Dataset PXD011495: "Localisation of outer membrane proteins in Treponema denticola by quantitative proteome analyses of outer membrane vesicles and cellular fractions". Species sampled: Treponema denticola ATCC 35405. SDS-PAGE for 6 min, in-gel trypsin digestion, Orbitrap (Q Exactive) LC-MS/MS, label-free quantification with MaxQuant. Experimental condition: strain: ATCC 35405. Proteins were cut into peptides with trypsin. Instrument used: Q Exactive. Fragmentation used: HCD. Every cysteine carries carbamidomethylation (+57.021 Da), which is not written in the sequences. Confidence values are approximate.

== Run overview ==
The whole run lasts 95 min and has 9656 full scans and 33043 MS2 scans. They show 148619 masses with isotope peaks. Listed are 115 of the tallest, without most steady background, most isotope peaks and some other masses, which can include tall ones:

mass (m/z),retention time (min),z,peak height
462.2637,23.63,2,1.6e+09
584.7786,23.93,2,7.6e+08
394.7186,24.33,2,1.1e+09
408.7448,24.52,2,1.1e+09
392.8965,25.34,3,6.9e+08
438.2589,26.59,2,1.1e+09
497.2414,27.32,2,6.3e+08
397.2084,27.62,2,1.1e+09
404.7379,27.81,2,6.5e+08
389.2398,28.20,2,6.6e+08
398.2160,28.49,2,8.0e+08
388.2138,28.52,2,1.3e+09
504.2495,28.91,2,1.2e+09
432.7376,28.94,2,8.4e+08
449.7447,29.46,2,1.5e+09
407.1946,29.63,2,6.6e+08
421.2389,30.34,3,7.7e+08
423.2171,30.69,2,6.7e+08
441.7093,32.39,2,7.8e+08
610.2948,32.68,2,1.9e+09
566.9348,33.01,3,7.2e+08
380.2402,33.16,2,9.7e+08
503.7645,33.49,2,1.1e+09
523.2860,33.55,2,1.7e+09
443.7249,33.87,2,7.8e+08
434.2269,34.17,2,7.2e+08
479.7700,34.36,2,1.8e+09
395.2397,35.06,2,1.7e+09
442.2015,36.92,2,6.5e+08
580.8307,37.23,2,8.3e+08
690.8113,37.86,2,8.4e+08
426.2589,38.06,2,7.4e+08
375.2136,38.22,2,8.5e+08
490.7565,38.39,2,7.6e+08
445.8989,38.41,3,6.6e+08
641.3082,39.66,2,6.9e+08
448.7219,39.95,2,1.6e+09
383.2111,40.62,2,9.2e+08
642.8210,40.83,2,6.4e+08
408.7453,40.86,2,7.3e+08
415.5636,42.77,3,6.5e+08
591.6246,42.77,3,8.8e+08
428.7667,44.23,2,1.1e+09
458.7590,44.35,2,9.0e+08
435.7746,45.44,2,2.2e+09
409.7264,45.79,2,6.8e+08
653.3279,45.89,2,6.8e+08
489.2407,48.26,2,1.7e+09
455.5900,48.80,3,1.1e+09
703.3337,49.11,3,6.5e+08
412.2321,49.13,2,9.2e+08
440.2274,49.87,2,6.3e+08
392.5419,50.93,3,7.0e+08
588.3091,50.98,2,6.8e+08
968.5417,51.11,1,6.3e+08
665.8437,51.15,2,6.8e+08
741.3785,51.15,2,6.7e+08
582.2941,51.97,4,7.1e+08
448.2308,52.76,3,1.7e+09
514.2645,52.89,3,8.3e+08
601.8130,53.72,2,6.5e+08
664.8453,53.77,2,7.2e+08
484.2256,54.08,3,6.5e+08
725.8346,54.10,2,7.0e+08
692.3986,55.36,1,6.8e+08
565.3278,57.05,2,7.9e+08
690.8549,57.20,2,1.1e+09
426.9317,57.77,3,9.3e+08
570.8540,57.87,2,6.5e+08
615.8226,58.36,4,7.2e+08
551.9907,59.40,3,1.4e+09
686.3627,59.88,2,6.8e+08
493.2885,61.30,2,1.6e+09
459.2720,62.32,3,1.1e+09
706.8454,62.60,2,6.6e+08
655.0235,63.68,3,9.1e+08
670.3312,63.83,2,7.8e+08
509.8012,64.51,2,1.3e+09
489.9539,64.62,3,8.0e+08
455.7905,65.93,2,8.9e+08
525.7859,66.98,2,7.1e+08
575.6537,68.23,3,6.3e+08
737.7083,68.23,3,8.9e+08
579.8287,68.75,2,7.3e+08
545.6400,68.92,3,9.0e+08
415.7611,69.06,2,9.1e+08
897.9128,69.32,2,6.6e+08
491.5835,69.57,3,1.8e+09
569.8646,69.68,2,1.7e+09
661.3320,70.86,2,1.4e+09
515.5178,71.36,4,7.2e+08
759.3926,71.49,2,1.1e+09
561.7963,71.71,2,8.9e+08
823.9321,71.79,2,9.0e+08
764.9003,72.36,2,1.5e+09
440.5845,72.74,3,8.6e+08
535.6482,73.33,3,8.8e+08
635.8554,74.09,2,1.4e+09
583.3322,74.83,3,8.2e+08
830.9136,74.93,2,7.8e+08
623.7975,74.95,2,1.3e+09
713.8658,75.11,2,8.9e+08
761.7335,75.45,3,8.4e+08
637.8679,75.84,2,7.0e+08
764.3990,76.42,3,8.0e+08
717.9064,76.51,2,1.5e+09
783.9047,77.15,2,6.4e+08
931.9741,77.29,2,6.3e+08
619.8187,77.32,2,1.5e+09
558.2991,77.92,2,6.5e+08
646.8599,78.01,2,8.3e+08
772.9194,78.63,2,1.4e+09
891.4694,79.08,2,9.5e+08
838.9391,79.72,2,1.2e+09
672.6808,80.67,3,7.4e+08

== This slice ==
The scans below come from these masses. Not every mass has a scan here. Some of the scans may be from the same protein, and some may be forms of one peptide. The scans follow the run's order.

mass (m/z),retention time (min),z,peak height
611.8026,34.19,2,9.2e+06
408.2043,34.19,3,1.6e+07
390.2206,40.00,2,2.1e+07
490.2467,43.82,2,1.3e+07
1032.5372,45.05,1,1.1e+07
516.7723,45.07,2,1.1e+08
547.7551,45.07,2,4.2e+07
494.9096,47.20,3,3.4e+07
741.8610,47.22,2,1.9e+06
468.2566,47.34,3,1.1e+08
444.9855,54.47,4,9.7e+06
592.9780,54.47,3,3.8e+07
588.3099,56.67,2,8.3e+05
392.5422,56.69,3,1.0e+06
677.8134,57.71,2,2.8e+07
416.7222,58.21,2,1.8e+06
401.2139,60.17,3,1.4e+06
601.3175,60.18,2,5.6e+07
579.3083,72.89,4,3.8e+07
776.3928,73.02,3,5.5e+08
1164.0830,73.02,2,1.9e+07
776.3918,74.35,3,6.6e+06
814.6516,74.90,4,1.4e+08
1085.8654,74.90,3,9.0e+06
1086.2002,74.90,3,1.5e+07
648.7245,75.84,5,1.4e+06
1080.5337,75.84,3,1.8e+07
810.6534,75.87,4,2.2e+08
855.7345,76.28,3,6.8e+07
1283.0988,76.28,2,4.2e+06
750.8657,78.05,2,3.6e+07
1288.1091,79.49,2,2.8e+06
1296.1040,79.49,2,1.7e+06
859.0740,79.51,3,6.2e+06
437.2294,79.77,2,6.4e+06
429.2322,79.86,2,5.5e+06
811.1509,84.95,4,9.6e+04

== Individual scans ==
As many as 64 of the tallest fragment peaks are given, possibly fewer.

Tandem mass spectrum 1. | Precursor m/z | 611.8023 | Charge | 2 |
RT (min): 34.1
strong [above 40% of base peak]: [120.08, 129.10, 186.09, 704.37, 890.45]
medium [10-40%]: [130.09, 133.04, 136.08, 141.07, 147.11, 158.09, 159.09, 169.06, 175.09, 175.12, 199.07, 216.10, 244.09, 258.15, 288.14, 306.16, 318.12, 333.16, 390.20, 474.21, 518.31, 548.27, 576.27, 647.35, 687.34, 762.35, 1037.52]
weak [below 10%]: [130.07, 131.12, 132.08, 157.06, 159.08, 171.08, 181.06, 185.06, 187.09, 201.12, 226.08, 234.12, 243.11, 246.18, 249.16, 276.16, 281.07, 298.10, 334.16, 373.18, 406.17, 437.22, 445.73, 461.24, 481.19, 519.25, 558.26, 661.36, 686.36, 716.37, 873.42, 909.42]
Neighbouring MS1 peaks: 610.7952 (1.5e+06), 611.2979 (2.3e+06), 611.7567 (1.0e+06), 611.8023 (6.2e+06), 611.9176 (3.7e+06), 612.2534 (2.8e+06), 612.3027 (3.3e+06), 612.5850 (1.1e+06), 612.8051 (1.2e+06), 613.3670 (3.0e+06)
Assigned peaks: y1 +K at 147.11; y4 +TNR at 518.31; y5 +E at 647.35; y6 +G at 704.37; y7 +W at 890.45; y7 2+ at 445.73; y8 +F at 1037.52; b2 +AN at 186.09; b3 +F at 333.16; y1-H2O at 129.10; y1-NH3 at 130.09; y6-H2O at 686.36; y6-NH3 at 687.34; y7-NH3 at 873.42; y7-NH3 2+ at 437.22; b2-NH3 at 169.06; a2 at 158.09; TN internal at 216.10; FW-CO internal at 306.16; FW internal at 334.16; immonium F at 120.08; immonium W at 159.09
Sequence: ANFWGETNRK - 0.99
Source protein: Major outer sheath protein (TDE_0405, F7IWF6)

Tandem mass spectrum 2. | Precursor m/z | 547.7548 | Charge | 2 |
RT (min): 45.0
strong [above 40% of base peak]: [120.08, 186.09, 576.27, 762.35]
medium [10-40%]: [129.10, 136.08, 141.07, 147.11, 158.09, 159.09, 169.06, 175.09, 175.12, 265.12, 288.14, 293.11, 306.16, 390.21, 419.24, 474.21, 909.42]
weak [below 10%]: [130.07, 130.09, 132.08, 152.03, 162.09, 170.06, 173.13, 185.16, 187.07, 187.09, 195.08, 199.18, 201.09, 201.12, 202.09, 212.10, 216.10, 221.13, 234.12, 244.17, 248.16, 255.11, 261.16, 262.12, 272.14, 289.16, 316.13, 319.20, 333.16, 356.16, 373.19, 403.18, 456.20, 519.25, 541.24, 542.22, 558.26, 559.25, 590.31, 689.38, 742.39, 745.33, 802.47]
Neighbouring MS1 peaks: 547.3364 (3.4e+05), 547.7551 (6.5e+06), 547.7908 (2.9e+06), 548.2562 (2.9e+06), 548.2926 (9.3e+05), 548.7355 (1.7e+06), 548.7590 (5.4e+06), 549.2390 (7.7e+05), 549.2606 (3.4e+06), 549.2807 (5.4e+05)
Compared with scan 1, the neutral mass is about 128.09 Da lighter. Shared peaks include that scan's b2 and b3. Moved by the same mass: scan 1's y4 to 390.21 (y3 here), y5 to 519.25 (y4 here), y6 to 576.27 (y5 here), y7 to 762.35 (y6 here), y8 to 909.42 (y7 here).
Assigned peaks: y1 +R at 175.12; y2 +N at 289.16; y3 +T at 390.21; y4 +E at 519.25; y5 +G at 576.27; y6 +W at 762.35; y7 +F at 909.42; b2 +AN at 186.09; b3 +F at 333.16; y2-NH3 at 272.14; y3-NH3 at 373.19; y5-H2O at 558.26; y5-NH3 at 559.25; y6-NH3 at 745.33; b2-NH3 at 169.06; b3-NH3 at 316.13; a2 at 158.09; GE internal at 187.07; TN internal at 216.10; NF-CO internal at 234.12; NF internal at 262.12; immonium F at 120.08; immonium W at 159.09
Sequence: ANFWGETNR - 0.99
Source protein: Major outer sheath protein (TDE_0405, F7IWF6)

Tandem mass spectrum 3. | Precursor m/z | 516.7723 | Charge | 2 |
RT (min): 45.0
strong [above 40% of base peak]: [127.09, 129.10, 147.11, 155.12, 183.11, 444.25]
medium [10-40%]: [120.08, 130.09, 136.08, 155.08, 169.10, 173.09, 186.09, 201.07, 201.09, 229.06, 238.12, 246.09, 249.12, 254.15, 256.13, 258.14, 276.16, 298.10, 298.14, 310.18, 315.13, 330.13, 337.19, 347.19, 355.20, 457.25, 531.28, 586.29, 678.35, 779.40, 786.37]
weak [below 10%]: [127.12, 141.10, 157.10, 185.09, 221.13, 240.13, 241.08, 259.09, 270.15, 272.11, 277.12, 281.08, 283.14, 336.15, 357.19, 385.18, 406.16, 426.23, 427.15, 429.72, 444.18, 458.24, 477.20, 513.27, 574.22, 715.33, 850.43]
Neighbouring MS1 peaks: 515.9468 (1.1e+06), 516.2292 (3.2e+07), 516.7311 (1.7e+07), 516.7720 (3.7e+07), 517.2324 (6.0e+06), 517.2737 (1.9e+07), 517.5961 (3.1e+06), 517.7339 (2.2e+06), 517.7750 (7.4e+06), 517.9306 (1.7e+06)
Assigned peaks: y1 +K at 147.11; y2 +E at 276.16; y3 +A at 347.19; y4 +P at 444.25; y5 +S at 531.28; y6 +F at 678.35; y7 +T at 779.40; y8 +A at 850.43; b2 +[Delta:H(2)C(2)]-VG at 183.11; b3 +A at 254.15; b4 +T at 355.20; y1-H2O at 129.10; y1-NH3 at 130.09; y2-H2O at 258.14; y4-H2O at 426.23; y5-H2O at 513.27; b4-H2O at 337.19; a2 at 155.12; PA-CO internal at 141.10; AT-H2O internal at 155.08; SP-CO internal at 157.10; PA internal at 169.10; AT internal at 173.09; SP internal at 185.09; AE internal at 201.09; TF-CO internal at 221.13; SPA-H2O internal at 238.12; TF internal at 249.12; SPA internal at 256.13; PAE internal at 298.14; TFS internal at 336.15; immonium F at 120.08
Sequence: [Delta:H(2)C(2)]-VGATFSPAEK - 0.90
Source protein: Major outer sheath protein (TDE_0405, F7IWF6)

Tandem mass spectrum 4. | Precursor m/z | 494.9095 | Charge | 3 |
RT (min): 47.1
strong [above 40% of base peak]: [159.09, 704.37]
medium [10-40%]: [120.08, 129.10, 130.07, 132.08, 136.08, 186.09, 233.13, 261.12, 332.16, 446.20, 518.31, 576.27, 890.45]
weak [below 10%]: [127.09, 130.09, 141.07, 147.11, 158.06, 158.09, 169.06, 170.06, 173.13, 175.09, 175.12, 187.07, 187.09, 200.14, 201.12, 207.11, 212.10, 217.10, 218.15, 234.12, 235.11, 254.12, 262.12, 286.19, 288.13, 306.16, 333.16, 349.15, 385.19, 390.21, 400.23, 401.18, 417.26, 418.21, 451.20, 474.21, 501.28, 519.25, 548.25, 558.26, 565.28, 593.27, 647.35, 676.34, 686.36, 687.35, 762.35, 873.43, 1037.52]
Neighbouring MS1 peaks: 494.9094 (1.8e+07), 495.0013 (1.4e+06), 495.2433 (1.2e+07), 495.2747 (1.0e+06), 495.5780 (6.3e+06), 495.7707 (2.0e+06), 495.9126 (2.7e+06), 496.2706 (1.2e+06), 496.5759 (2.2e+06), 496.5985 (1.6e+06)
Compared with scan 1, this peptide measures about 260.12 Da heavier. The peaks in common include that scan's y1, y4, y5, y6, y7 and y8. Moved by the same mass: scan 1's b2 to 446.20 (b4 here), b3 to 593.27 (b5 here).
Assigned peaks: y1 +K at 147.11; y3 +NR at 417.26; y4 +T at 518.31; y5 +E at 647.35; y6 +G at 704.37; y7 +W at 890.45; y8 +F at 1037.52; b2 +PY at 261.12; b3 +A at 332.16; b4 +N at 446.20; b5 +F at 593.27; y1-H2O at 129.10; y1-NH3 at 130.09; y2-NH3 at 286.19; y3-NH3 at 400.23; y4-NH3 at 501.28; y6-H2O at 686.36; y6-NH3 at 687.35; y7-NH3 at 873.43; a2 at 233.13; a4 at 418.21; a5 at 565.28; AN-CO internal at 158.09; GE-H2O internal at 169.06; AN internal at 186.09; GE internal at 187.07; YA-CO internal at 207.11; NF-CO internal at 234.12; YA internal at 235.11; NF internal at 262.12; ANF internal at 333.16; YAN internal at 349.15; immonium F at 120.08; immonium Y at 136.08; immonium W at 159.09
Sequence: PYANFWGETNRK - 0.99
Source protein: Major outer sheath protein (TDE_0405, F7IWF6)

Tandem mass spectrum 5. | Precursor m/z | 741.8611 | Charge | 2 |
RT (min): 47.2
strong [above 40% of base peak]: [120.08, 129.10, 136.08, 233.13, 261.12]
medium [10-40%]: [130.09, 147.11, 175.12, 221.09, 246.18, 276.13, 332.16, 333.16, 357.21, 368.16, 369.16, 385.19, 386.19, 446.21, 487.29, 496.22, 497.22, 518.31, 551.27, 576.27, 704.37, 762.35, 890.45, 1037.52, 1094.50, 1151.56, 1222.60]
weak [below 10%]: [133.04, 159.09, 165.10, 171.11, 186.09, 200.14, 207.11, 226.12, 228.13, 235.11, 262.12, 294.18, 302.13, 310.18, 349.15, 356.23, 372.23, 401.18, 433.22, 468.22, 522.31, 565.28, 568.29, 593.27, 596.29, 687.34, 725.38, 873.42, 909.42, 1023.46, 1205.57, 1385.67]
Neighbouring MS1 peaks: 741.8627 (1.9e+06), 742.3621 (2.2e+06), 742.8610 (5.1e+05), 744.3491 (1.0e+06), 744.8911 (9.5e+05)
Same neutral mass as scan 4, in a different charge state and at about the same time. Shared peaks include that scan's b3, b4, b5, y1, y4, y6, y7 and y8.
Assigned peaks: y1 +K at 147.11; y4 +TNR at 518.31; y6 +GE at 704.37; y7 +W at 890.45; y8 +F at 1037.52; y9 +N at 1151.56; y10 +A at 1222.60; y11 +Y at 1385.67; b2 +PY at 261.12; b3 +A at 332.16; b4 +N at 446.21; b5 +F at 593.27; y1-H2O at 129.10; y1-NH3 at 130.09; y6-NH3 at 687.34; y7-NH3 at 873.42; y10-NH3 at 1205.57; a2 at 233.13; a5 at 565.28; AN internal at 186.09; YA-CO internal at 207.11; YA internal at 235.11; ANF internal at 333.16; YAN internal at 349.15; YANF internal at 496.22; immonium F at 120.08; immonium Y at 136.08; immonium W at 159.09
Sequence: PYANFWGETNRK - 0.99
Source protein: Major outer sheath protein (TDE_0405, F7IWF6)

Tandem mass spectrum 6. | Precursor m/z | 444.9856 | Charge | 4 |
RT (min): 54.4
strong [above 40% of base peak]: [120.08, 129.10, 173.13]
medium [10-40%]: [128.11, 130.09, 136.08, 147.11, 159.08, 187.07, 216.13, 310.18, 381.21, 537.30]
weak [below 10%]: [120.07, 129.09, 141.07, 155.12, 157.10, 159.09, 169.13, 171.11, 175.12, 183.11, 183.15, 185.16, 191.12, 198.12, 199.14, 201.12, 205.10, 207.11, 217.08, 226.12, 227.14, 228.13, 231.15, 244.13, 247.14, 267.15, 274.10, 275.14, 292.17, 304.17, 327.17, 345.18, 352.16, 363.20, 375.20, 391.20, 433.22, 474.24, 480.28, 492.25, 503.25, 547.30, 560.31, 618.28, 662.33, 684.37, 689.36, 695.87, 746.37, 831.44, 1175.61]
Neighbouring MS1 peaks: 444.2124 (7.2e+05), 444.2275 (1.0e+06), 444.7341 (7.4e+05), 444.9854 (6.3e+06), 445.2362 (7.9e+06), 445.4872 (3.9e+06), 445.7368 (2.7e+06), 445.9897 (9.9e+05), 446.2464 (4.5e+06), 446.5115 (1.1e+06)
Assigned peaks: y1 +K at 147.11; y2 +Y at 310.18; y3 +A at 381.21; y4 +V at 480.28; y5 +G at 537.30; y6 +F at 684.37; y7 +F at 831.44; y10 +TDK at 1175.61; y12 2+ +SK at 695.87; b2 +SI at 201.12; y1-H2O at 129.10; y1-NH3 at 130.09; y2-H2O at 292.17; y3-H2O at 363.20; b2-H2O at 183.11; a2 at 173.13; AS-H2O internal at 141.07; GV internal at 157.10; AS internal at 159.08; VA internal at 171.11; DA internal at 187.07; SK-H2O internal at 198.12; FG internal at 205.10; SK internal at 216.13; TD internal at 217.08; GVA internal at 228.13; DK internal at 244.13; DAS internal at 274.10; FGV internal at 304.17; KTD-H2O internal at 327.17; KTD internal at 345.18; FFG internal at 352.16; FGVA internal at 375.20; DKF internal at 391.20; TDKF internal at 492.25; immonium F at 120.08; immonium Y at 136.08
Sequence: SIDASKTDKFFGVAYK - 0.99
Source protein: Major outer sheath protein (TDE_0405, F7IWF6)

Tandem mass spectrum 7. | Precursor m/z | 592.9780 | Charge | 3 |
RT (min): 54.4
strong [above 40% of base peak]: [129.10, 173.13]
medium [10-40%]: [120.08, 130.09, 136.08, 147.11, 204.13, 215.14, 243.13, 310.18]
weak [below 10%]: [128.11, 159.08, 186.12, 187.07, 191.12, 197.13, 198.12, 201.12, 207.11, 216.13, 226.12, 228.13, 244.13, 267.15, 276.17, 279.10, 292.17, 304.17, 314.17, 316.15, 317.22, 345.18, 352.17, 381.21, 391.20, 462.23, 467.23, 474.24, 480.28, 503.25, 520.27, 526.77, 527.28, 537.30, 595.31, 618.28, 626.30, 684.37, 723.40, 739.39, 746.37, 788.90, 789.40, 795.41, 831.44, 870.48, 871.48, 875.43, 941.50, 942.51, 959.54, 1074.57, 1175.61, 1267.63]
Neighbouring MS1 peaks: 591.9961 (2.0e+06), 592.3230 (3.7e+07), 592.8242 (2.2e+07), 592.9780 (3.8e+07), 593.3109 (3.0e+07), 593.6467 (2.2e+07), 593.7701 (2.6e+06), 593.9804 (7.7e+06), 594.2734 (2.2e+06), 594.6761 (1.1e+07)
Same neutral mass as scan 6, at another charge and at about the same time. Recurring here: scan 6's y1, y2, y3, y4, y5, y6, y7 and y10.
Assigned peaks: y1 +K at 147.11; y2 +Y at 310.18; y3 +A at 381.21; y4 +V at 480.28; y5 +G at 537.30; y6 +F at 684.37; y7 +F at 831.44; y8 +K at 959.54; y9 +D at 1074.57; y10 +T at 1175.61; y14 2+ at 788.90; b2 +SI at 201.12; b3 +D at 316.15; y1-H2O at 129.10; y1-NH3 at 130.09; y2-H2O at 292.17; y5-NH3 at 520.27; y8-NH3 at 942.51; a2 at 173.13; AS internal at 159.08; DA internal at 187.07; SK-H2O internal at 198.12; SK internal at 216.13; GVA internal at 228.13; KF internal at 276.17; FGV internal at 304.17; KTD internal at 345.18; FFG internal at 352.17; DKF internal at 391.20; immonium F at 120.08; immonium Y at 136.08
Sequence: SIDASKTDKFFGVAYK - 0.99
Source protein: Major outer sheath protein (TDE_0405, F7IWF6)
Likely interfering peptide: LEAFKDYLGK (2+), giving y2 at 204.13; b2 at 243.13; b3 at 314.17; y3 at 317.22; y5 at 595.31; y6 at 723.40; y7 at 870.48; y8 at 941.50

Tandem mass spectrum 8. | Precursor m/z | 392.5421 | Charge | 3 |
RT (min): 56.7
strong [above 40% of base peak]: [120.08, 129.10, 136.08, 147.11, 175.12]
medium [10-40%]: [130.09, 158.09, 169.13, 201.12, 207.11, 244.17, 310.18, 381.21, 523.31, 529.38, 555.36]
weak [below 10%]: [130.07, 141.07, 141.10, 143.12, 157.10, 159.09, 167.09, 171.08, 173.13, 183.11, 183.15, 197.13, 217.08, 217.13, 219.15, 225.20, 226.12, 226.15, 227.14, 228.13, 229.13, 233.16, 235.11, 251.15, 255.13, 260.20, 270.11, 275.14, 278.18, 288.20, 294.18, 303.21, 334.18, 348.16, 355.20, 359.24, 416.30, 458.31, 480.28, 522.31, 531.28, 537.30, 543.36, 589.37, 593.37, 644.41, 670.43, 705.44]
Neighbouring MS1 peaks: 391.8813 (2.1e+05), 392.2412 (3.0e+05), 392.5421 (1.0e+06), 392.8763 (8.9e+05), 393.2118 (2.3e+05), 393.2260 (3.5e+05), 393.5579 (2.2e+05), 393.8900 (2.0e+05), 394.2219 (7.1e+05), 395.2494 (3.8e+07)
Against scan 7, this peptide measures about 601.31 Da lighter. Shared peaks include that scan's y1, y2, y3 and y5.
Assigned peaks: y1 +K at 147.11; y2 +Y at 310.18; y3 +A at 381.21; y5 +GV at 537.30; b2 +TD at 217.08; y1-H2O at 129.10; y1-NH3 at 130.09; y6-NH3 2+ at 334.18; GVA internal at 228.13; immonium F at 120.08; immonium Y at 136.08
Sequence: TDKFFGVAYK - 0.99
Source protein: Major outer sheath protein (TDE_0405, F7IWF6)

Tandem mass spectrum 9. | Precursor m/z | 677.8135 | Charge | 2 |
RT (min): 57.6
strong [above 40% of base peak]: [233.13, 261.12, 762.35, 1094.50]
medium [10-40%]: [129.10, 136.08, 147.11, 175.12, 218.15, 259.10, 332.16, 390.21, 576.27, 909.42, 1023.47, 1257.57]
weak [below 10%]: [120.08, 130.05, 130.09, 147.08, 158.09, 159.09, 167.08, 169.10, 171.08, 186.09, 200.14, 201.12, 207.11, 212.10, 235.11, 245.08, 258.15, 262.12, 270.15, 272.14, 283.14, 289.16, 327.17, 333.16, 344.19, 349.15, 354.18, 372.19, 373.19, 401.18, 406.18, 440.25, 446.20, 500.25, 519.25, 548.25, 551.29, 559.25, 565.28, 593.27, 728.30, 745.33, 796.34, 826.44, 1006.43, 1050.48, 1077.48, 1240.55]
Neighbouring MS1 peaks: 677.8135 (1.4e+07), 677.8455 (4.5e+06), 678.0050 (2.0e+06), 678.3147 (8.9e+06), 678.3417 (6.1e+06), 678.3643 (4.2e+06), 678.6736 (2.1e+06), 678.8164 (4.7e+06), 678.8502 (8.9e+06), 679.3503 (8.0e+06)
Against scan 4, this peptide measures about 128.09 Da lighter. Shared peaks include scan 4's b2, b3, b4 and b5. Shifted by that mass: scan 4's y3 to 289.16 (y2 here), y4 to 390.21 (y3 here), y5 to 519.25 (y4 here), y6 to 576.27 (y5 here), y7 to 762.35 (y6 here).
Assigned peaks: y1 +R at 175.12; y2 +N at 289.16; y3 +T at 390.21; y4 +E at 519.25; y5 +G at 576.27; y6 +W at 762.35; y7 +F at 909.42; y8 +N at 1023.47; y9 +A at 1094.50; y10 +Y at 1257.57; b2 +PY at 261.12; b3 +A at 332.16; b4 +N at 446.20; b5 +F at 593.27; y1-NH3 at 158.09; y2-NH3 at 272.14; y3-NH3 at 373.19; y5-NH3 at 559.25; y6-NH3 at 745.33; y8-NH3 at 1006.43; y9-NH3 at 1077.48; y10-NH3 at 1240.55; a2 at 233.13; a5 at 565.28; AN internal at 186.09; YA-CO internal at 207.11; YA internal at 235.11; ANF internal at 333.16; immonium F at 120.08; immonium Y at 136.08; immonium W at 159.09
Sequence: PYANFWGETNR - 0.99
Source protein: Major outer sheath protein (TDE_0405, F7IWF6)

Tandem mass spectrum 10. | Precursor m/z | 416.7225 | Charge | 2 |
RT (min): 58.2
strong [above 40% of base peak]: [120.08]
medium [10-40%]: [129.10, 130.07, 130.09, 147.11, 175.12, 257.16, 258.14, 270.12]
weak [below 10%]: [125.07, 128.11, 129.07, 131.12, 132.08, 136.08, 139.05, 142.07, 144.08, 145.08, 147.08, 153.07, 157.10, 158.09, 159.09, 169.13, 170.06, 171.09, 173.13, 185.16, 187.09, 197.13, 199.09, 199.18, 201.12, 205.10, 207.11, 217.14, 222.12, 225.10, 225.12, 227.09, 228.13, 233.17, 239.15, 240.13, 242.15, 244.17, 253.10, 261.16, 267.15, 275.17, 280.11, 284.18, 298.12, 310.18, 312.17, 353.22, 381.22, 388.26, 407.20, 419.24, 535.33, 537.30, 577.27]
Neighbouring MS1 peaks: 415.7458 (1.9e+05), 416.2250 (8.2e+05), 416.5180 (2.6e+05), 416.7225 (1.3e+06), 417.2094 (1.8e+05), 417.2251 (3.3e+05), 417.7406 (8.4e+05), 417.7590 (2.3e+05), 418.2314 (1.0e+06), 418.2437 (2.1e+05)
Assigned peaks: y1 +K at 147.11; y2 +Y at 310.18; y3 +A at 381.22; y5 +GV at 537.30; y1-H2O at 129.10; y1-NH3 at 130.09; a2 at 267.15; GVA internal at 228.13; immonium F at 120.08; immonium Y at 136.08
Sequence: FFGVAYK via the M+1 peak - 0.40
Source protein: Major outer sheath protein (TDE_0405, F7IWF6), if the peptide is right

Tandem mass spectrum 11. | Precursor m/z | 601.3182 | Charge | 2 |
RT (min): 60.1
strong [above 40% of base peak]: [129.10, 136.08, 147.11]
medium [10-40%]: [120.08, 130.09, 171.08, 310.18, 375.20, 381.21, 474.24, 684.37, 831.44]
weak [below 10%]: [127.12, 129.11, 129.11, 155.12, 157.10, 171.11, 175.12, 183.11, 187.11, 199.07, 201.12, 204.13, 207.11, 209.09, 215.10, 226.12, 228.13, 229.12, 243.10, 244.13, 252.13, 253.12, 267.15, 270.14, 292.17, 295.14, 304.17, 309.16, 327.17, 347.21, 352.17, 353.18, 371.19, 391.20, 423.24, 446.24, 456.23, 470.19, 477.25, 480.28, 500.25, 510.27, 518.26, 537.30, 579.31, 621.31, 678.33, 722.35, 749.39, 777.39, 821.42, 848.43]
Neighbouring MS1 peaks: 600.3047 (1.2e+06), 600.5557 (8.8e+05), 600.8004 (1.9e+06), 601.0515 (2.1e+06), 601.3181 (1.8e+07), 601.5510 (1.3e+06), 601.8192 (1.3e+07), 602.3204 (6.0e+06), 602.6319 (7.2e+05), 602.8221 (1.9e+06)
Against scan 8, the neutral mass is about 26.02 Da heavier. Shared peaks include that scan's y1, y2, y3 and y5. Shifted by that mass: scan 8's b2 to 243.10.
Assigned peaks: y1 +K at 147.11; y2 +Y at 310.18; y3 +A at 381.21; y5 +GV at 537.30; y6 +F at 684.37; y7 +F at 831.44; b2 +[Delta:H(2)C(2)]-TD at 243.10; b3 +K at 371.19; b4 +F at 518.26; b6 +FG at 722.35; b7 +V at 821.42; y1-H2O at 129.10; y1-NH3 at 130.09; y2-H2O at 292.17; b3-H2O at 353.18; b4-H2O at 500.25; a2 at 215.10; GV internal at 157.10; VA internal at 171.11; GVA internal at 228.13; DK internal at 244.13; FF-CO internal at 267.15; FF internal at 295.14; FGV internal at 304.17; FFG internal at 352.17; FGVA internal at 375.20; DKF internal at 391.20; KFF internal at 423.24; immonium F at 120.08; immonium Y at 136.08
Sequence: [Delta:H(2)C(2)]-TDKFFGVAYK - 0.90
Source protein: Major outer sheath protein (TDE_0405, F7IWF6)

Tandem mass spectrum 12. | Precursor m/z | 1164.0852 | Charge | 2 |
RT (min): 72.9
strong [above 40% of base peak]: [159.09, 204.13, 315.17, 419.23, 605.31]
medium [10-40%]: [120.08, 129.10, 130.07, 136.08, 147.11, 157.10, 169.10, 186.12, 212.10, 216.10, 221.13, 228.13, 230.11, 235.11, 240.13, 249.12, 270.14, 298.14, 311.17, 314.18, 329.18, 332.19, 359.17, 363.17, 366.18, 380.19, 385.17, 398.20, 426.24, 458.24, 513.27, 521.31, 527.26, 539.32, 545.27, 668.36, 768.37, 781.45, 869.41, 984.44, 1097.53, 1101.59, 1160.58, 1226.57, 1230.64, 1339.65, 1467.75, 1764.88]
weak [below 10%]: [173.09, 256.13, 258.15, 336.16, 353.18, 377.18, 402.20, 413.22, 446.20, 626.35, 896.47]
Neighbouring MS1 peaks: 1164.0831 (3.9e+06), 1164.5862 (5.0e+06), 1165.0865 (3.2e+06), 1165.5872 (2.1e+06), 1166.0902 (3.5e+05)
Assigned peaks: y1 +K at 147.11; y2 +G at 204.13; y3 +Q at 332.19; y4 +S at 419.23; y5 +W at 605.31; y6 +Y at 768.37; y7 +T at 869.41; y8 +D at 984.44; y9 +I at 1097.53; y10 +E at 1226.57; y11 +I at 1339.65; y12 +K at 1467.75; y15 +PAE at 1764.88; b2 +VG at 157.10; b3 +A at 228.13; b4 +T at 329.18; b11 at 1101.59; b12 +E at 1230.64; y2-H2O at 186.12; y3-H2O at 314.18; y3-NH3 at 315.17; y4-NH3 at 402.20; b4-H2O at 311.17; b5-H2O at 458.24; b6-H2O at 545.27; a2 at 129.10; PA internal at 169.10; AT internal at 173.09; GAT-H2O internal at 212.10; SQ internal at 216.10; TF-CO internal at 221.13; GAT internal at 230.11; FS internal at 235.11; EK-H2O internal at 240.13; TF internal at 249.12; SPA internal at 256.13; EK internal at 258.15; PAE internal at 298.14; TFS internal at 336.16; GATF internal at 377.18; SPAE internal at 385.17; PAEK internal at 426.24; PAEKI internal at 539.32; PAEKIE internal at 668.36; immonium F at 120.08; immonium Y at 136.08; immonium W at 159.09
Sequence: VGATFSPAEKIEIDTYWSQGK - 0.99
Source protein: Major outer sheath protein (TDE_0405, F7IWF6)

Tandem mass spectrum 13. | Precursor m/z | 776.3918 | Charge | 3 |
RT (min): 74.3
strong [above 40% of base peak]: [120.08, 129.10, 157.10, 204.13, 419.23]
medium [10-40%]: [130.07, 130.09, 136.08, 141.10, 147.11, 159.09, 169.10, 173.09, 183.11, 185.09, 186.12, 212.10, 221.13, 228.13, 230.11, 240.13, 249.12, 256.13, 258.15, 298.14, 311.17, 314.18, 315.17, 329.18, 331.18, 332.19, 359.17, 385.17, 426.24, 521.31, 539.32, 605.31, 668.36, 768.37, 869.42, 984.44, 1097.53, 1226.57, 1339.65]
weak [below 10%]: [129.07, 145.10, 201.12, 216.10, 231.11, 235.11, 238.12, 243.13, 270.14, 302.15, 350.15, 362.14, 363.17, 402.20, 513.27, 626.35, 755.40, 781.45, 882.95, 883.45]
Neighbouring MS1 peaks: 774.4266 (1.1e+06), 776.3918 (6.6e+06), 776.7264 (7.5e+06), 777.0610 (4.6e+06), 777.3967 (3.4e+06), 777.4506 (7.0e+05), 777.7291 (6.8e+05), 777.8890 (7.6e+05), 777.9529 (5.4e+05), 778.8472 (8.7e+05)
Same neutral mass as scan 12, at another charge. The peaks in common include scan 12's y4, y5, y6, y7, y8, y9, y10 and y11.
Assigned peaks: y1 +K at 147.11; y2 +G at 204.13; y3 +Q at 332.19; y4 +S at 419.23; y5 +W at 605.31; y6 +Y at 768.37; y7 +T at 869.42; y8 +D at 984.44; y9 +I at 1097.53; y10 +E at 1226.57; y11 +I at 1339.65; y15 2+ at 882.95; b2 +VG at 157.10; b3 +A at 228.13; b4 +T at 329.18; y1-NH3 at 130.09; y2-H2O at 186.12; y3-H2O at 314.18; y3-NH3 at 315.17; y4-NH3 at 402.20; b4-H2O at 311.17; a2 at 129.10; GA internal at 129.07; PA-CO internal at 141.10; AT-CO internal at 145.10; PA internal at 169.10; AT internal at 173.09; SP internal at 185.09; GAT-H2O internal at 212.10; SQ internal at 216.10; TF-CO internal at 221.13; GAT internal at 230.11; TF-H2O internal at 231.11; FS internal at 235.11; SPA-H2O internal at 238.12; EK-H2O internal at 240.13; IE internal at 243.13; TF internal at 249.12; SPA internal at 256.13; EK internal at 258.15; PAE internal at 298.14; YW internal at 350.15; SPAE internal at 385.17; PAEK internal at 426.24; PAEKI internal at 539.32; PAEKIE internal at 668.36; immonium F at 120.08; immonium Y at 136.08; immonium W at 159.09; y15 2+ isotope at 883.45
Sequence: VGATFSPAEKIEIDTYWSQGK - 0.99
Source protein: Major outer sheath protein (TDE_0405, F7IWF6)

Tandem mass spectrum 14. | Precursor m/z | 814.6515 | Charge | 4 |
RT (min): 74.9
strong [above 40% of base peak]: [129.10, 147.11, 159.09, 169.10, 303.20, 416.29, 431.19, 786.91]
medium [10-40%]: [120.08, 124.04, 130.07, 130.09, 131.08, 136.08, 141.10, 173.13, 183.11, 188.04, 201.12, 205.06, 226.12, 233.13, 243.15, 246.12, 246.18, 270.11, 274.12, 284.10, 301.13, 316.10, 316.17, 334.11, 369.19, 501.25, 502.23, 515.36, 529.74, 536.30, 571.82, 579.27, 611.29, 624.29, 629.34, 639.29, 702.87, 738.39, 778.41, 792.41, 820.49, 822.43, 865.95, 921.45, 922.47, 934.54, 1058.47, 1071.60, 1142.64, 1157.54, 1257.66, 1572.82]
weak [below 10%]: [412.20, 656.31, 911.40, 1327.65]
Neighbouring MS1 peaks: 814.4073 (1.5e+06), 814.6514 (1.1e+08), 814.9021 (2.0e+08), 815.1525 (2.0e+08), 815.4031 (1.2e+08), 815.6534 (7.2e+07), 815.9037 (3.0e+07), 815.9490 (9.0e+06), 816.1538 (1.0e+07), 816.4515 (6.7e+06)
Assigned peaks: y1 +K at 147.11; y2 +V at 246.18; y3 +G at 303.20; y4 +I at 416.29; y5 +V at 515.36; y8 +GTF at 820.49; y9 +N at 934.54; y10 +H at 1071.60; y10 2+ at 536.30; y11 +A at 1142.64; y11 2+ at 571.82; y12 +D at 1257.66; y13 2+ +F at 702.87; y14 2+ +A at 738.39; y15 +P at 1572.82; y15 2+ at 786.91; y16 2+ +A at 822.43; y17 2+ +S at 865.95; b2 +LS at 201.12; b4 +WN at 501.25; b5 +K at 629.34; b6 +Y at 792.41; b7 +E at 921.45; y1-H2O at 129.10; y1-NH3 at 130.09; b2-H2O at 183.11; b3-H2O at 369.19; b11-H2O 2+ at 624.29; a2 at 173.13; AP-CO internal at 141.10; AP internal at 169.10; GM[Oxidation] internal at 205.06; NK internal at 243.15; SW-CO internal at 246.12; SW internal at 274.12; WN internal at 301.13; EGM[Oxidation]-H2O internal at 316.10; PAF internal at 316.17; EGM[Oxidation] internal at 334.11; PAFD internal at 431.19; PAFDA internal at 502.23; PAFDAH internal at 639.29; immonium F at 120.08; immonium Y at 136.08; immonium W at 159.09
Sequence: LSWNKYEGTEGM[Oxidation]ISAPAFDAHNGTFVIGVK - 0.99
Source protein: Major outer sheath protein (TDE_0405, F7IWF6)

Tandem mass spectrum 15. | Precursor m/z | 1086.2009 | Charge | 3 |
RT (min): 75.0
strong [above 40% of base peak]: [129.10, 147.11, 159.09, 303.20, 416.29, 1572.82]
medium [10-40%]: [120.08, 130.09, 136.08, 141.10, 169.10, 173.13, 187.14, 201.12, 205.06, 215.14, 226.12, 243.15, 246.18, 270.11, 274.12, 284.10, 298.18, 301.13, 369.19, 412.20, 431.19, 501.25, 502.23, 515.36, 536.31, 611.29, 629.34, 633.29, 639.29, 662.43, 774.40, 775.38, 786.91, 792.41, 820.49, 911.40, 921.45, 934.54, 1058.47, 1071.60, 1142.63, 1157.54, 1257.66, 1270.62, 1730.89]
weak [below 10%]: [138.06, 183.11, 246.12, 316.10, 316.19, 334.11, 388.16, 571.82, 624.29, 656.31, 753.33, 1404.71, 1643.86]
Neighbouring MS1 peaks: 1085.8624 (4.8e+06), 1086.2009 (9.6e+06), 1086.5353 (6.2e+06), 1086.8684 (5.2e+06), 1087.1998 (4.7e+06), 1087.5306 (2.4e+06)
Assigned peaks: y1 +K at 147.11; y2 +V at 246.18; y3 +G at 303.20; y4 +I at 416.29; y5 +V at 515.36; y6 +F at 662.43; y8 +GT at 820.49; y9 +N at 934.54; y10 +H at 1071.60; y10 2+ at 536.31; y11 +A at 1142.63; y11 2+ at 571.82; y12 +D at 1257.66; y15 +PAF at 1572.82; y15 2+ at 786.91; y16 +A at 1643.86; y17 +S at 1730.89; b2 +LS at 201.12; b4 +WN at 501.25; b5 +K at 629.34; b6 +Y at 792.41; b7 +E at 921.45; b11 2+ at 633.29; y1-H2O at 129.10; y1-NH3 at 130.09; b2-H2O at 183.11; b3-H2O at 369.19; b6-H2O at 774.40; b6-NH3 at 775.38; b11-H2O 2+ at 624.29; a2 at 173.13; AP-CO internal at 141.10; AP internal at 169.10; GM[Oxidation] internal at 205.06; NK internal at 243.15; SW-CO internal at 246.12; SW internal at 274.12; WN internal at 301.13; EGM[Oxidation]-H2O internal at 316.10; EGM[Oxidation] internal at 334.11; SWN internal at 388.16; PAFD internal at 431.19; PAFDA internal at 502.23; PAFDAH internal at 639.29; immonium F at 120.08; immonium Y at 136.08; immonium W at 159.09
Sequence: LSWNKYEGTEGM[Oxidation]ISAPAFDAHNGTFVIGVK via the M+1 peak - 0.99
Source protein: Major outer sheath protein (TDE_0405, F7IWF6)

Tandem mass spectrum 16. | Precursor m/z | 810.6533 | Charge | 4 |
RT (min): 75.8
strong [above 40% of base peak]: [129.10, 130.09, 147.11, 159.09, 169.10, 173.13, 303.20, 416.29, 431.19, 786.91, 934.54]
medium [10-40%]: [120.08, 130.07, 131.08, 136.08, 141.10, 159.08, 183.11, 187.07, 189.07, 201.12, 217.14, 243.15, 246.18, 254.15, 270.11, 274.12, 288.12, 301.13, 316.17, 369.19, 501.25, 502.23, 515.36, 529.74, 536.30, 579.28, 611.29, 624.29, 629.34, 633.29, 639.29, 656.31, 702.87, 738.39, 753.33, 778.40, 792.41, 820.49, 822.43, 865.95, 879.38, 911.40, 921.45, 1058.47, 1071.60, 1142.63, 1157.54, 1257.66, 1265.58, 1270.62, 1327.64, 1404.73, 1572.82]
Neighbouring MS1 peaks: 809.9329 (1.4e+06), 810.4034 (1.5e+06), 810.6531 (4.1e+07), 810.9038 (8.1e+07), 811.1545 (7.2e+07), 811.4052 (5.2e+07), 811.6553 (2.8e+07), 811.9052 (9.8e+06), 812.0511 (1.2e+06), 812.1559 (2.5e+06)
Compared with scan 14, the neutral mass is about 15.99 Da lighter. Recurring here: scan 14's y11, y12, y13 2+, y14 2+, y15, y15 2+, y16 2+ and y17 2+.
Assigned peaks: y1 +K at 147.11; y2 +V at 246.18; y3 +G at 303.20; y4 +I at 416.29; y5 +V at 515.36; y8 +GTF at 820.49; y9 +N at 934.54; y10 +H at 1071.60; y10 2+ at 536.30; y11 +A at 1142.63; y12 +D at 1257.66; y13 +F at 1404.73; y13 2+ at 702.87; y14 2+ +A at 738.39; y15 +P at 1572.82; y15 2+ at 786.91; y16 2+ +A at 822.43; y17 2+ +S at 865.95; b2 +LS at 201.12; b4 +WN at 501.25; b5 +K at 629.34; b6 +Y at 792.41; b7 +E at 921.45; b11 at 1265.58; b11 2+ at 633.29; y1-H2O at 129.10; y1-NH3 at 130.09; y15-NH3 2+ at 778.40; b2-H2O at 183.11; b3-H2O at 369.19; b11-H2O 2+ at 624.29; a2 at 173.13; GT-CO internal at 131.08; AP-CO internal at 141.10; GT internal at 159.08; AP internal at 169.10; EG internal at 187.07; GM internal at 189.07; NK internal at 243.15; EGT-H2O internal at 270.11; SW internal at 274.12; EGT internal at 288.12; WN internal at 301.13; PAF internal at 316.17; EGMI internal at 431.19; PAFDA internal at 502.23; PAFDAH internal at 639.29; immonium F at 120.08; immonium Y at 136.08; immonium W at 159.09
Sequence: LSWNKYEGTEGMISAPAFDAHNGTFVIGVK - 0.99
Source protein: Major outer sheath protein (TDE_0405, F7IWF6)

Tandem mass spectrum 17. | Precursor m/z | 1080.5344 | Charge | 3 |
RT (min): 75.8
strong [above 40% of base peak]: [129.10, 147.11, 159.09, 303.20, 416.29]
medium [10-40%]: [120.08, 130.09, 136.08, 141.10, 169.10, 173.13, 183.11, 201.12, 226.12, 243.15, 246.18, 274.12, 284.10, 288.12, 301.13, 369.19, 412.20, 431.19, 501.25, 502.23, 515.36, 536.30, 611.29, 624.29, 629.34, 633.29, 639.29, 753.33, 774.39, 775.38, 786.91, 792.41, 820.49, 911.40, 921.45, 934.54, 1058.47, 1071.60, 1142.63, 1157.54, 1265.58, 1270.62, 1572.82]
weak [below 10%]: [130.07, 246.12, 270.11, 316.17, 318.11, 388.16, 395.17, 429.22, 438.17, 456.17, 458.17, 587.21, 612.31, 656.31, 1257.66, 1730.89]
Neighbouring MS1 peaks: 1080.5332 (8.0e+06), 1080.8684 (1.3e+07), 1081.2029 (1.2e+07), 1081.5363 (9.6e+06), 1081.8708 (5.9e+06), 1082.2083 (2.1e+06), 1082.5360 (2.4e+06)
The same neutral mass as scan 16, in a different charge state and at about the same time. Shared peaks include that scan's y8, y9, y10, y10 2+, y11, y12, y15 and y15 2+.
Assigned peaks: y1 +K at 147.11; y2 +V at 246.18; y3 +G at 303.20; y4 +I at 416.29; y5 +V at 515.36; y8 +GTF at 820.49; y9 +N at 934.54; y10 +H at 1071.60; y10 2+ at 536.30; y11 +A at 1142.63; y12 +D at 1257.66; y15 +PAF at 1572.82; y15 2+ at 786.91; y17 +SA at 1730.89; b2 +LS at 201.12; b4 +WN at 501.25; b5 +K at 629.34; b6 +Y at 792.41; b7 +E at 921.45; b11 at 1265.58; b11 2+ at 633.29; y1-H2O at 129.10; y1-NH3 at 130.09; b2-H2O at 183.11; b3-H2O at 369.19; b5-NH3 at 612.31; b6-H2O at 774.39; b6-NH3 at 775.38; b11-H2O 2+ at 624.29; a2 at 173.13; AP-CO internal at 141.10; AP internal at 169.10; NK internal at 243.15; SW-CO internal at 246.12; EGT-H2O internal at 270.11; SW internal at 274.12; EGT internal at 288.12; WN internal at 301.13; PAF internal at 316.17; EGM internal at 318.11; SWN internal at 388.16; WNK internal at 429.22; EGMI internal at 431.19; PAFDA internal at 502.23; PAFDAH internal at 639.29; immonium F at 120.08; immonium Y at 136.08; immonium W at 159.09
Sequence: LSWNKYEGTEGMISAPAFDAHNGTFVIGVK - 0.99
Source protein: Major outer sheath protein (TDE_0405, F7IWF6)

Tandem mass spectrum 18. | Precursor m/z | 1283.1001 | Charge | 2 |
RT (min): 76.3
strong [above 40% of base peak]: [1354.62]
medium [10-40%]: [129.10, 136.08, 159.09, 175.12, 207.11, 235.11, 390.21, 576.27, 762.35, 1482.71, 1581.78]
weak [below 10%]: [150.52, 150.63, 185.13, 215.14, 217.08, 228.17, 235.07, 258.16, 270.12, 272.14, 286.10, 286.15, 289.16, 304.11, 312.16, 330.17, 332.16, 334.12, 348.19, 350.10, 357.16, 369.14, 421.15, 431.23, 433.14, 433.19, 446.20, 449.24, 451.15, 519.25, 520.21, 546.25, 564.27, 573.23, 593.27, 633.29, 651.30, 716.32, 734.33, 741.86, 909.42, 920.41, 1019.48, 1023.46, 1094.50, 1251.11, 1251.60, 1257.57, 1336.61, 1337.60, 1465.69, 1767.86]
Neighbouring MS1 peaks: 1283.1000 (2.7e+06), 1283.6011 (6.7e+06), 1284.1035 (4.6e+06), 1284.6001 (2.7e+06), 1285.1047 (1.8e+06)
Relative to scan 9, the neutral mass is about 1210.57 Da heavier. Recurring here: that scan's y3, y4, y5, y6, y7, y8, y9 and y10.
Assigned peaks: y1 +R at 175.12; y2 +N at 289.16; y3 +T at 390.21; y4 +E at 519.25; y5 +G at 576.27; y6 +W at 762.35; y7 +F at 909.42; y8 +N at 1023.46; y9 +A at 1094.50; y10 +Y at 1257.57; y11 +P at 1354.62; y12 +K at 1482.71; y12 2+ at 741.86; y13 +V at 1581.78; y14 +W at 1767.86; b2 +YA at 235.11; b3 +L at 348.19; b4 +T at 449.24; b5 +D at 564.27; b6 +S at 651.30; y2-NH3 at 272.14; y11-H2O at 1336.61; y11-NH3 at 1337.60; y12-NH3 at 1465.69; b4-H2O at 431.23; b5-H2O at 546.25; b6-H2O at 633.29; b7-CH4SO at 734.33; b8-CH4SO at 920.41; b9-CH4SO at 1019.48; a2 at 207.11; AL internal at 185.13; LT internal at 215.14; TD internal at 217.08; VK internal at 228.17; SM[Oxidation] internal at 235.07; WV-CO internal at 258.16; TDS-H2O internal at 286.10; WV internal at 286.15; TDS internal at 304.11; LTD-H2O internal at 312.16; LTD internal at 330.17; PYA internal at 332.16; M[Oxidation]W internal at 334.12; DSM[Oxidation] internal at 350.10; SM[Oxidation]W internal at 421.15; M[Oxidation]WV internal at 433.19; PYAN internal at 446.20; TDSM[Oxidation] internal at 451.15; PYANF internal at 593.27; immonium Y at 136.08; immonium W at 159.09
Sequence: YALTDSM[Oxidation]WVKPYANFWGETNR - 0.99
Source protein: Major outer sheath protein (TDE_0405, F7IWF6)

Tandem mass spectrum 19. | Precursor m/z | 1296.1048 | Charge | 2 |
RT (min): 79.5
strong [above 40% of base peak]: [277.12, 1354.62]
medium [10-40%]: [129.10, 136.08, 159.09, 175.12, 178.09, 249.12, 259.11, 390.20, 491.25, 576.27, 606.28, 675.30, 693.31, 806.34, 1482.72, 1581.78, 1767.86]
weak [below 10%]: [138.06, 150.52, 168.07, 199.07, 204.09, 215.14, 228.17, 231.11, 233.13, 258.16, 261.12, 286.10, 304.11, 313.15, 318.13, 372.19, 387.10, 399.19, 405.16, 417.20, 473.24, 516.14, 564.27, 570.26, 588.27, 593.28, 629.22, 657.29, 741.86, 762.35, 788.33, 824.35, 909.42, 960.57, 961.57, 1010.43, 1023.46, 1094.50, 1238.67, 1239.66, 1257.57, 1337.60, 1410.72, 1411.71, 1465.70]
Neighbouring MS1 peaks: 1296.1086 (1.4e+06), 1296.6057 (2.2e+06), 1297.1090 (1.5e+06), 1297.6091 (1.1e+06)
Relative to scan 18, the neutral mass is about 26.01 Da heavier. Recurring here: that scan's y8, y9, y10, y11, y12, y12 2+, y13 and y14.
Assigned peaks: y1 +R at 175.12; y5 at 576.27; y6 +W at 762.35; y7 +F at 909.42; y8 +N at 1023.46; y9 +A at 1094.50; y10 +Y at 1257.57; y11 +P at 1354.62; y12 +K at 1482.72; y12 2+ at 741.86; y13 +V at 1581.78; y14 +W at 1767.86; b2 +[Acetyl]-YA at 277.12; b3 +L at 390.20; b4 +T at 491.25; b5 +D at 606.28; b6 +S at 693.31; b7 +M at 824.35; b8 +W at 1010.43; y11-NH3 at 1337.60; y12-NH3 at 1465.70; b2-H2O at 259.11; b3-H2O at 372.19; b4-H2O at 473.24; b5-H2O at 588.27; b6-H2O at 675.30; b7-H2O at 806.34; a1 at 178.09; a2 at 249.12; LT internal at 215.14; VK internal at 228.17; PY-CO internal at 233.13; PY internal at 261.12; TDS-H2O internal at 286.10; TDS internal at 304.11; MW internal at 318.13; SMW internal at 405.16; MWV internal at 417.20; PYANF internal at 593.28; immonium Y at 136.08; immonium W at 159.09
Sequence: [Acetyl]-YALTDSMWVKPYANFWGETNR - 0.90
Source protein: Major outer sheath protein (TDE_0405, F7IWF6)

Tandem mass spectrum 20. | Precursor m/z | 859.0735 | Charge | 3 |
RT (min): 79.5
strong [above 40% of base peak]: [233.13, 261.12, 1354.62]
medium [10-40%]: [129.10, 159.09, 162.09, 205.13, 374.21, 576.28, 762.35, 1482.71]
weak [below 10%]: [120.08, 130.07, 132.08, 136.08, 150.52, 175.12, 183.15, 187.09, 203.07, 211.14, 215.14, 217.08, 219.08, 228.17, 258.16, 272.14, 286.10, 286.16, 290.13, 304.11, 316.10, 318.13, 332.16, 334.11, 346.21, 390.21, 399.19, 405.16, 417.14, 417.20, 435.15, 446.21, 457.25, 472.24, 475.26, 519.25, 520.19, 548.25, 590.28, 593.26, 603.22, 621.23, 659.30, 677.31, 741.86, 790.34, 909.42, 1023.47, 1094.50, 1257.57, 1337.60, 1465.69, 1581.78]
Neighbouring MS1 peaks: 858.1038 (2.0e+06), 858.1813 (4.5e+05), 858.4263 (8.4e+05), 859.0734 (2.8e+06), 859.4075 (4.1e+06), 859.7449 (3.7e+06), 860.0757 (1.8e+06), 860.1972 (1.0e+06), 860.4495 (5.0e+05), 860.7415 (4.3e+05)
Compared with scan 18, the neutral mass is about 10.01 Da heavier. The peaks in common include that scan's y7, y8, y9, y10, y11, y12, y12 2+ and y13.
Assigned peaks: y1 +R at 175.12; y3 +TN at 390.21; y4 +E at 519.25; y5 +G at 576.28; y6 +W at 762.35; y7 +F at 909.42; y8 +N at 1023.47; y9 +A at 1094.50; y10 +Y at 1257.57; y11 +P at 1354.62; y12 +K at 1482.71; y12 2+ at 741.86; y13 +V at 1581.78; b2 +[Delta:H(2)C(2)]-YA at 261.12; b3 +L at 374.21; b4 +T at 475.26; b5 +D at 590.28; b6 +S at 677.31; y2-NH3 at 272.14; y7-H2O 2+ at 446.21; y11-NH3 at 1337.60; y12-NH3 at 1465.69; b4-H2O at 457.25; b6-H2O at 659.30; b7-H2O at 790.34; a1 at 162.09; a2 at 233.13; a3 at 346.21; DS internal at 203.07; LT internal at 215.14; TD internal at 217.08; SM internal at 219.08; VK internal at 228.17; WV-CO internal at 258.16; TDS-H2O internal at 286.10; WV internal at 286.16; MW-CO internal at 290.13; TDS internal at 304.11; DSM-H2O internal at 316.10; MW internal at 318.13; PYA internal at 332.16; DSM internal at 334.11; SMW internal at 405.16; MWV internal at 417.20; TDSM internal at 435.15; DSMW internal at 520.19; immonium F at 120.08; immonium Y at 136.08; immonium W at 159.09
Sequence: [Delta:H(2)C(2)]-YALTDSMWVKPYANFWGETNR - 0.90
Source protein: Major outer sheath protein (TDE_0405, F7IWF6)

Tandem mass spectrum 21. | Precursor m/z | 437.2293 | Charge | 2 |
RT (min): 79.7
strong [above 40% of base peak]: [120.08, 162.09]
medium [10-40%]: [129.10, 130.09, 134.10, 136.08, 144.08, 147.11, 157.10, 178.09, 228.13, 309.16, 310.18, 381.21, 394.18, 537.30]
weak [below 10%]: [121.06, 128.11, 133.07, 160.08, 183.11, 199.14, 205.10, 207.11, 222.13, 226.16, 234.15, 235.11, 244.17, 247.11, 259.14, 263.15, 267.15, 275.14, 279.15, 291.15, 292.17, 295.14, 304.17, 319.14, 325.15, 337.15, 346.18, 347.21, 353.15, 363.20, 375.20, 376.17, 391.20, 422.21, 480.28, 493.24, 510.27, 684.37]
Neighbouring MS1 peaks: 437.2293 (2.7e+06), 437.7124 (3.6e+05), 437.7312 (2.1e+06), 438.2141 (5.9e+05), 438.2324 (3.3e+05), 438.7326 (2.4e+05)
Against scan 8, the neutral mass is about 302.16 Da lighter. Recurring here: that scan's y1, y2, y3 and y5.
Assigned peaks: y1 +K at 147.11; y2 +Y at 310.18; y3 +A at 381.21; y4 +V at 480.28; y5 +G at 537.30; y6 +F at 684.37; b2 +[Acetyl]-FF at 337.15; b3 +G at 394.18; b4 +V at 493.24; y1-H2O at 129.10; y1-NH3 at 130.09; y2-H2O at 292.17; y3-H2O at 363.20; b2-H2O at 319.14; b3-H2O at 376.17; a1 at 162.09; a2 at 309.16; GV internal at 157.10; FG internal at 205.10; AY-CO internal at 207.11; GVA internal at 228.13; AY internal at 235.11; FGV internal at 304.17; FGVA internal at 375.20; GVAY internal at 391.20; immonium F at 120.08; immonium Y at 136.08
Sequence: [Acetyl]-FFGVAYK - 0.90
Source protein: Major outer sheath protein (TDE_0405, F7IWF6)

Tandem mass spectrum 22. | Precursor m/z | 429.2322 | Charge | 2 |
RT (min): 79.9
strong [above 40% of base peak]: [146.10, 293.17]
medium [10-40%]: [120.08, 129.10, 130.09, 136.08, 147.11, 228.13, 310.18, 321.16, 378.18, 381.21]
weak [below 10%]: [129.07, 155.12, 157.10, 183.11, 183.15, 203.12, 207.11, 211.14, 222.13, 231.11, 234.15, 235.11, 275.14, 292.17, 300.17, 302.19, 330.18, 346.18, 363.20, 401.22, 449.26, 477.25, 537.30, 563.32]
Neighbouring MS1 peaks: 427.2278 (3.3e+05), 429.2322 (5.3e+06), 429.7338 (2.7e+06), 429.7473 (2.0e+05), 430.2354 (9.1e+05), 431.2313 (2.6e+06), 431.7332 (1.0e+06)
Relative to scan 11, this peptide measures about 344.17 Da lighter. Shared peaks include that scan's y1, y2, y3 and y5. Shifted by that mass: that scan's b6 to 378.18 (b3 here), b7 to 477.25 (b4 here).
Assigned peaks: y1 +K at 147.11; y2 +Y at 310.18; y3 +A at 381.21; y5 +GV at 537.30; b2 +[Delta:H(2)C(2)]-FF at 321.16; b3 +G at 378.18; b4 +V at 477.25; y1-H2O at 129.10; y1-NH3 at 130.09; y2-H2O at 292.17; y3-H2O at 363.20; a1 at 146.10; a2 at 293.17; a4 at 449.26; GV internal at 157.10; AY-CO internal at 207.11; GVA internal at 228.13; AY internal at 235.11; immonium F at 120.08; immonium Y at 136.08
Sequence: [Delta:H(2)C(2)]-FFGVAYK - 0.90
Source protein: Major outer sheath protein (TDE_0405, F7IWF6)

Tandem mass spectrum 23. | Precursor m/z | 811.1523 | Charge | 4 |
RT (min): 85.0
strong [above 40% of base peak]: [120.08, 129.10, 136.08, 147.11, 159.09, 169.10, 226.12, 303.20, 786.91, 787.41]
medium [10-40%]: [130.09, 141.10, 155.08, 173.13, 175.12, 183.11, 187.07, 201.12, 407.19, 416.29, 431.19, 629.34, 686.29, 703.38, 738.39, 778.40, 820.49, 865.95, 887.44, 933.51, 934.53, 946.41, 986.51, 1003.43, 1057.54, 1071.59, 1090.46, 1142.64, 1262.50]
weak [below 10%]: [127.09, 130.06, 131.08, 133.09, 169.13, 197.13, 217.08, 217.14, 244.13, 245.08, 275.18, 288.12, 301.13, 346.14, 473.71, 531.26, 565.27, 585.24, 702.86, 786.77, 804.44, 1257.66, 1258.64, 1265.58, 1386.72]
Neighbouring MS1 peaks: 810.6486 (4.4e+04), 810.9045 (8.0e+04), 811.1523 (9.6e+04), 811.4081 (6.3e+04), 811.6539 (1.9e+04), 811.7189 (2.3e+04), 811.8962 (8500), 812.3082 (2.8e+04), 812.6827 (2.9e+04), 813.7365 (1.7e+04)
Assigned peaks: y1 +K at 147.11; y3 +GV at 303.20; y4 +I at 416.29; y8 at 820.49; y9 +N at 934.53; y10 +H at 1071.59; y11 +A at 1142.64; y12 +D at 1257.66; y13 2+ +F at 702.86; y14 2+ +A at 738.39; y15 2+ +P at 786.91; y17 2+ +SA at 865.95; b2 +LS at 201.12; b5 +WNK at 629.34; b11 at 1265.58; y1-H2O at 129.10; y1-NH3 at 130.09; y13-H2O at 1386.72; y15-NH3 2+ at 778.40; b2-H2O at 183.11; b9-H2O 2+ at 531.26; a2 at 173.13; AP-CO internal at 141.10; AP internal at 169.10; EG internal at 187.07; EGT internal at 288.12; WN internal at 301.13; PAFD internal at 431.19; immonium F at 120.08; immonium Y at 136.08; immonium W at 159.09; y15 2+ isotope at 787.41
Sequence: LSWNKYEGTEGMISAPAFDAHNGTFVIGVK via the M+2 peak - 0.95
Source protein: Major outer sheath protein (TDE_0405, F7IWF6)

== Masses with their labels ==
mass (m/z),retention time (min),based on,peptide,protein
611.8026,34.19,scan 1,ANFWGETNRK,Major outer sheath protein (F7IWF6)
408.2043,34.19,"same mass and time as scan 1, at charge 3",ANFWGETNRK,Major outer sheath protein (F7IWF6)
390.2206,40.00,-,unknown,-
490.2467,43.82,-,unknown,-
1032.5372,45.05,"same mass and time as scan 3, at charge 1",[Delta:H(2)C(2)]-VGATFSPAEK,Major outer sheath protein (F7IWF6)
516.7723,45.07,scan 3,[Delta:H(2)C(2)]-VGATFSPAEK,Major outer sheath protein (F7IWF6)
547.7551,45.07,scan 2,ANFWGETNR,Major outer sheath protein (F7IWF6)
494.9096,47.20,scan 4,PYANFWGETNRK,Major outer sheath protein (F7IWF6)
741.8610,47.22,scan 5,PYANFWGETNRK,Major outer sheath protein (F7IWF6)
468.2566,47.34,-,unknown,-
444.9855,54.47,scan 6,SIDASKTDKFFGVAYK,Major outer sheath protein (F7IWF6)
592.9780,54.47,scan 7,SIDASKTDKFFGVAYK,Major outer sheath protein (F7IWF6)
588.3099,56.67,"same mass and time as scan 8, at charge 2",TDKFFGVAYK,Major outer sheath protein (F7IWF6)
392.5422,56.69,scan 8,TDKFFGVAYK,Major outer sheath protein (F7IWF6)
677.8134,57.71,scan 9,PYANFWGETNR,Major outer sheath protein (F7IWF6)
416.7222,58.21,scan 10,FFGVAYK via the M+1 peak (only a guess),"Major outer sheath protein (F7IWF6), if the peptide is right"
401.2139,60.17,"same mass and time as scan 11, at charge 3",[Delta:H(2)C(2)]-TDKFFGVAYK,Major outer sheath protein (F7IWF6)
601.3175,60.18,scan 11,[Delta:H(2)C(2)]-TDKFFGVAYK,Major outer sheath protein (F7IWF6)
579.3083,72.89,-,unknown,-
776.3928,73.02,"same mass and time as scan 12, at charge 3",VGATFSPAEKIEIDTYWSQGK,Major outer sheath protein (F7IWF6)
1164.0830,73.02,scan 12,VGATFSPAEKIEIDTYWSQGK,Major outer sheath protein (F7IWF6)
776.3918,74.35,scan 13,VGATFSPAEKIEIDTYWSQGK,Major outer sheath protein (F7IWF6)
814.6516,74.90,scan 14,LSWNKYEGTEGM[Oxidation]ISAPAFDAHNGTFVIGVK,Major outer sheath protein (F7IWF6)
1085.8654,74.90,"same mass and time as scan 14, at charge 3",LSWNKYEGTEGM[Oxidation]ISAPAFDAHNGTFVIGVK,Major outer sheath protein (F7IWF6)
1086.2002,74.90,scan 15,LSWNKYEGTEGM[Oxidation]ISAPAFDAHNGTFVIGVK via the M+1 peak,Major outer sheath protein (F7IWF6)
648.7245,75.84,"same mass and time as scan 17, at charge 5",LSWNKYEGTEGMISAPAFDAHNGTFVIGVK,Major outer sheath protein (F7IWF6)
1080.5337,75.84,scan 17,LSWNKYEGTEGMISAPAFDAHNGTFVIGVK,Major outer sheath protein (F7IWF6)
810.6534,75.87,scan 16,LSWNKYEGTEGMISAPAFDAHNGTFVIGVK,Major outer sheath protein (F7IWF6)
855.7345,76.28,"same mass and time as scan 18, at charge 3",YALTDSM[Oxidation]WVKPYANFWGETNR,Major outer sheath protein (F7IWF6)
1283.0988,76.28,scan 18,YALTDSM[Oxidation]WVKPYANFWGETNR,Major outer sheath protein (F7IWF6)
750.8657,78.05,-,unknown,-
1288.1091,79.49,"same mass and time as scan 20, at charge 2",[Delta:H(2)C(2)]-YALTDSMWVKPYANFWGETNR,Major outer sheath protein (F7IWF6)
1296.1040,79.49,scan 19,[Acetyl]-YALTDSMWVKPYANFWGETNR,Major outer sheath protein (F7IWF6)
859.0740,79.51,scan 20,[Delta:H(2)C(2)]-YALTDSMWVKPYANFWGETNR,Major outer sheath protein (F7IWF6)
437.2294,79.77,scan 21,[Acetyl]-FFGVAYK,Major outer sheath protein (F7IWF6)
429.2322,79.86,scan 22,[Delta:H(2)C(2)]-FFGVAYK,Major outer sheath protein (F7IWF6)
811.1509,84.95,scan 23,LSWNKYEGTEGMISAPAFDAHNGTFVIGVK via the M+2 peak,Major outer sheath protein (F7IWF6)

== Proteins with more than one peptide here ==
- Scans 1, 2, 3, 4, 5, 6, 7, 8, 9, 11, 12, 13, 14, 15, 16, 17, 18, 19, 20, 21, 22 and 23: 11 peptides of Major outer sheath protein (TDE_0405, F7IWF6). These scans cover residues 452-540 of its 543 residues. Scan 10 may belong here too.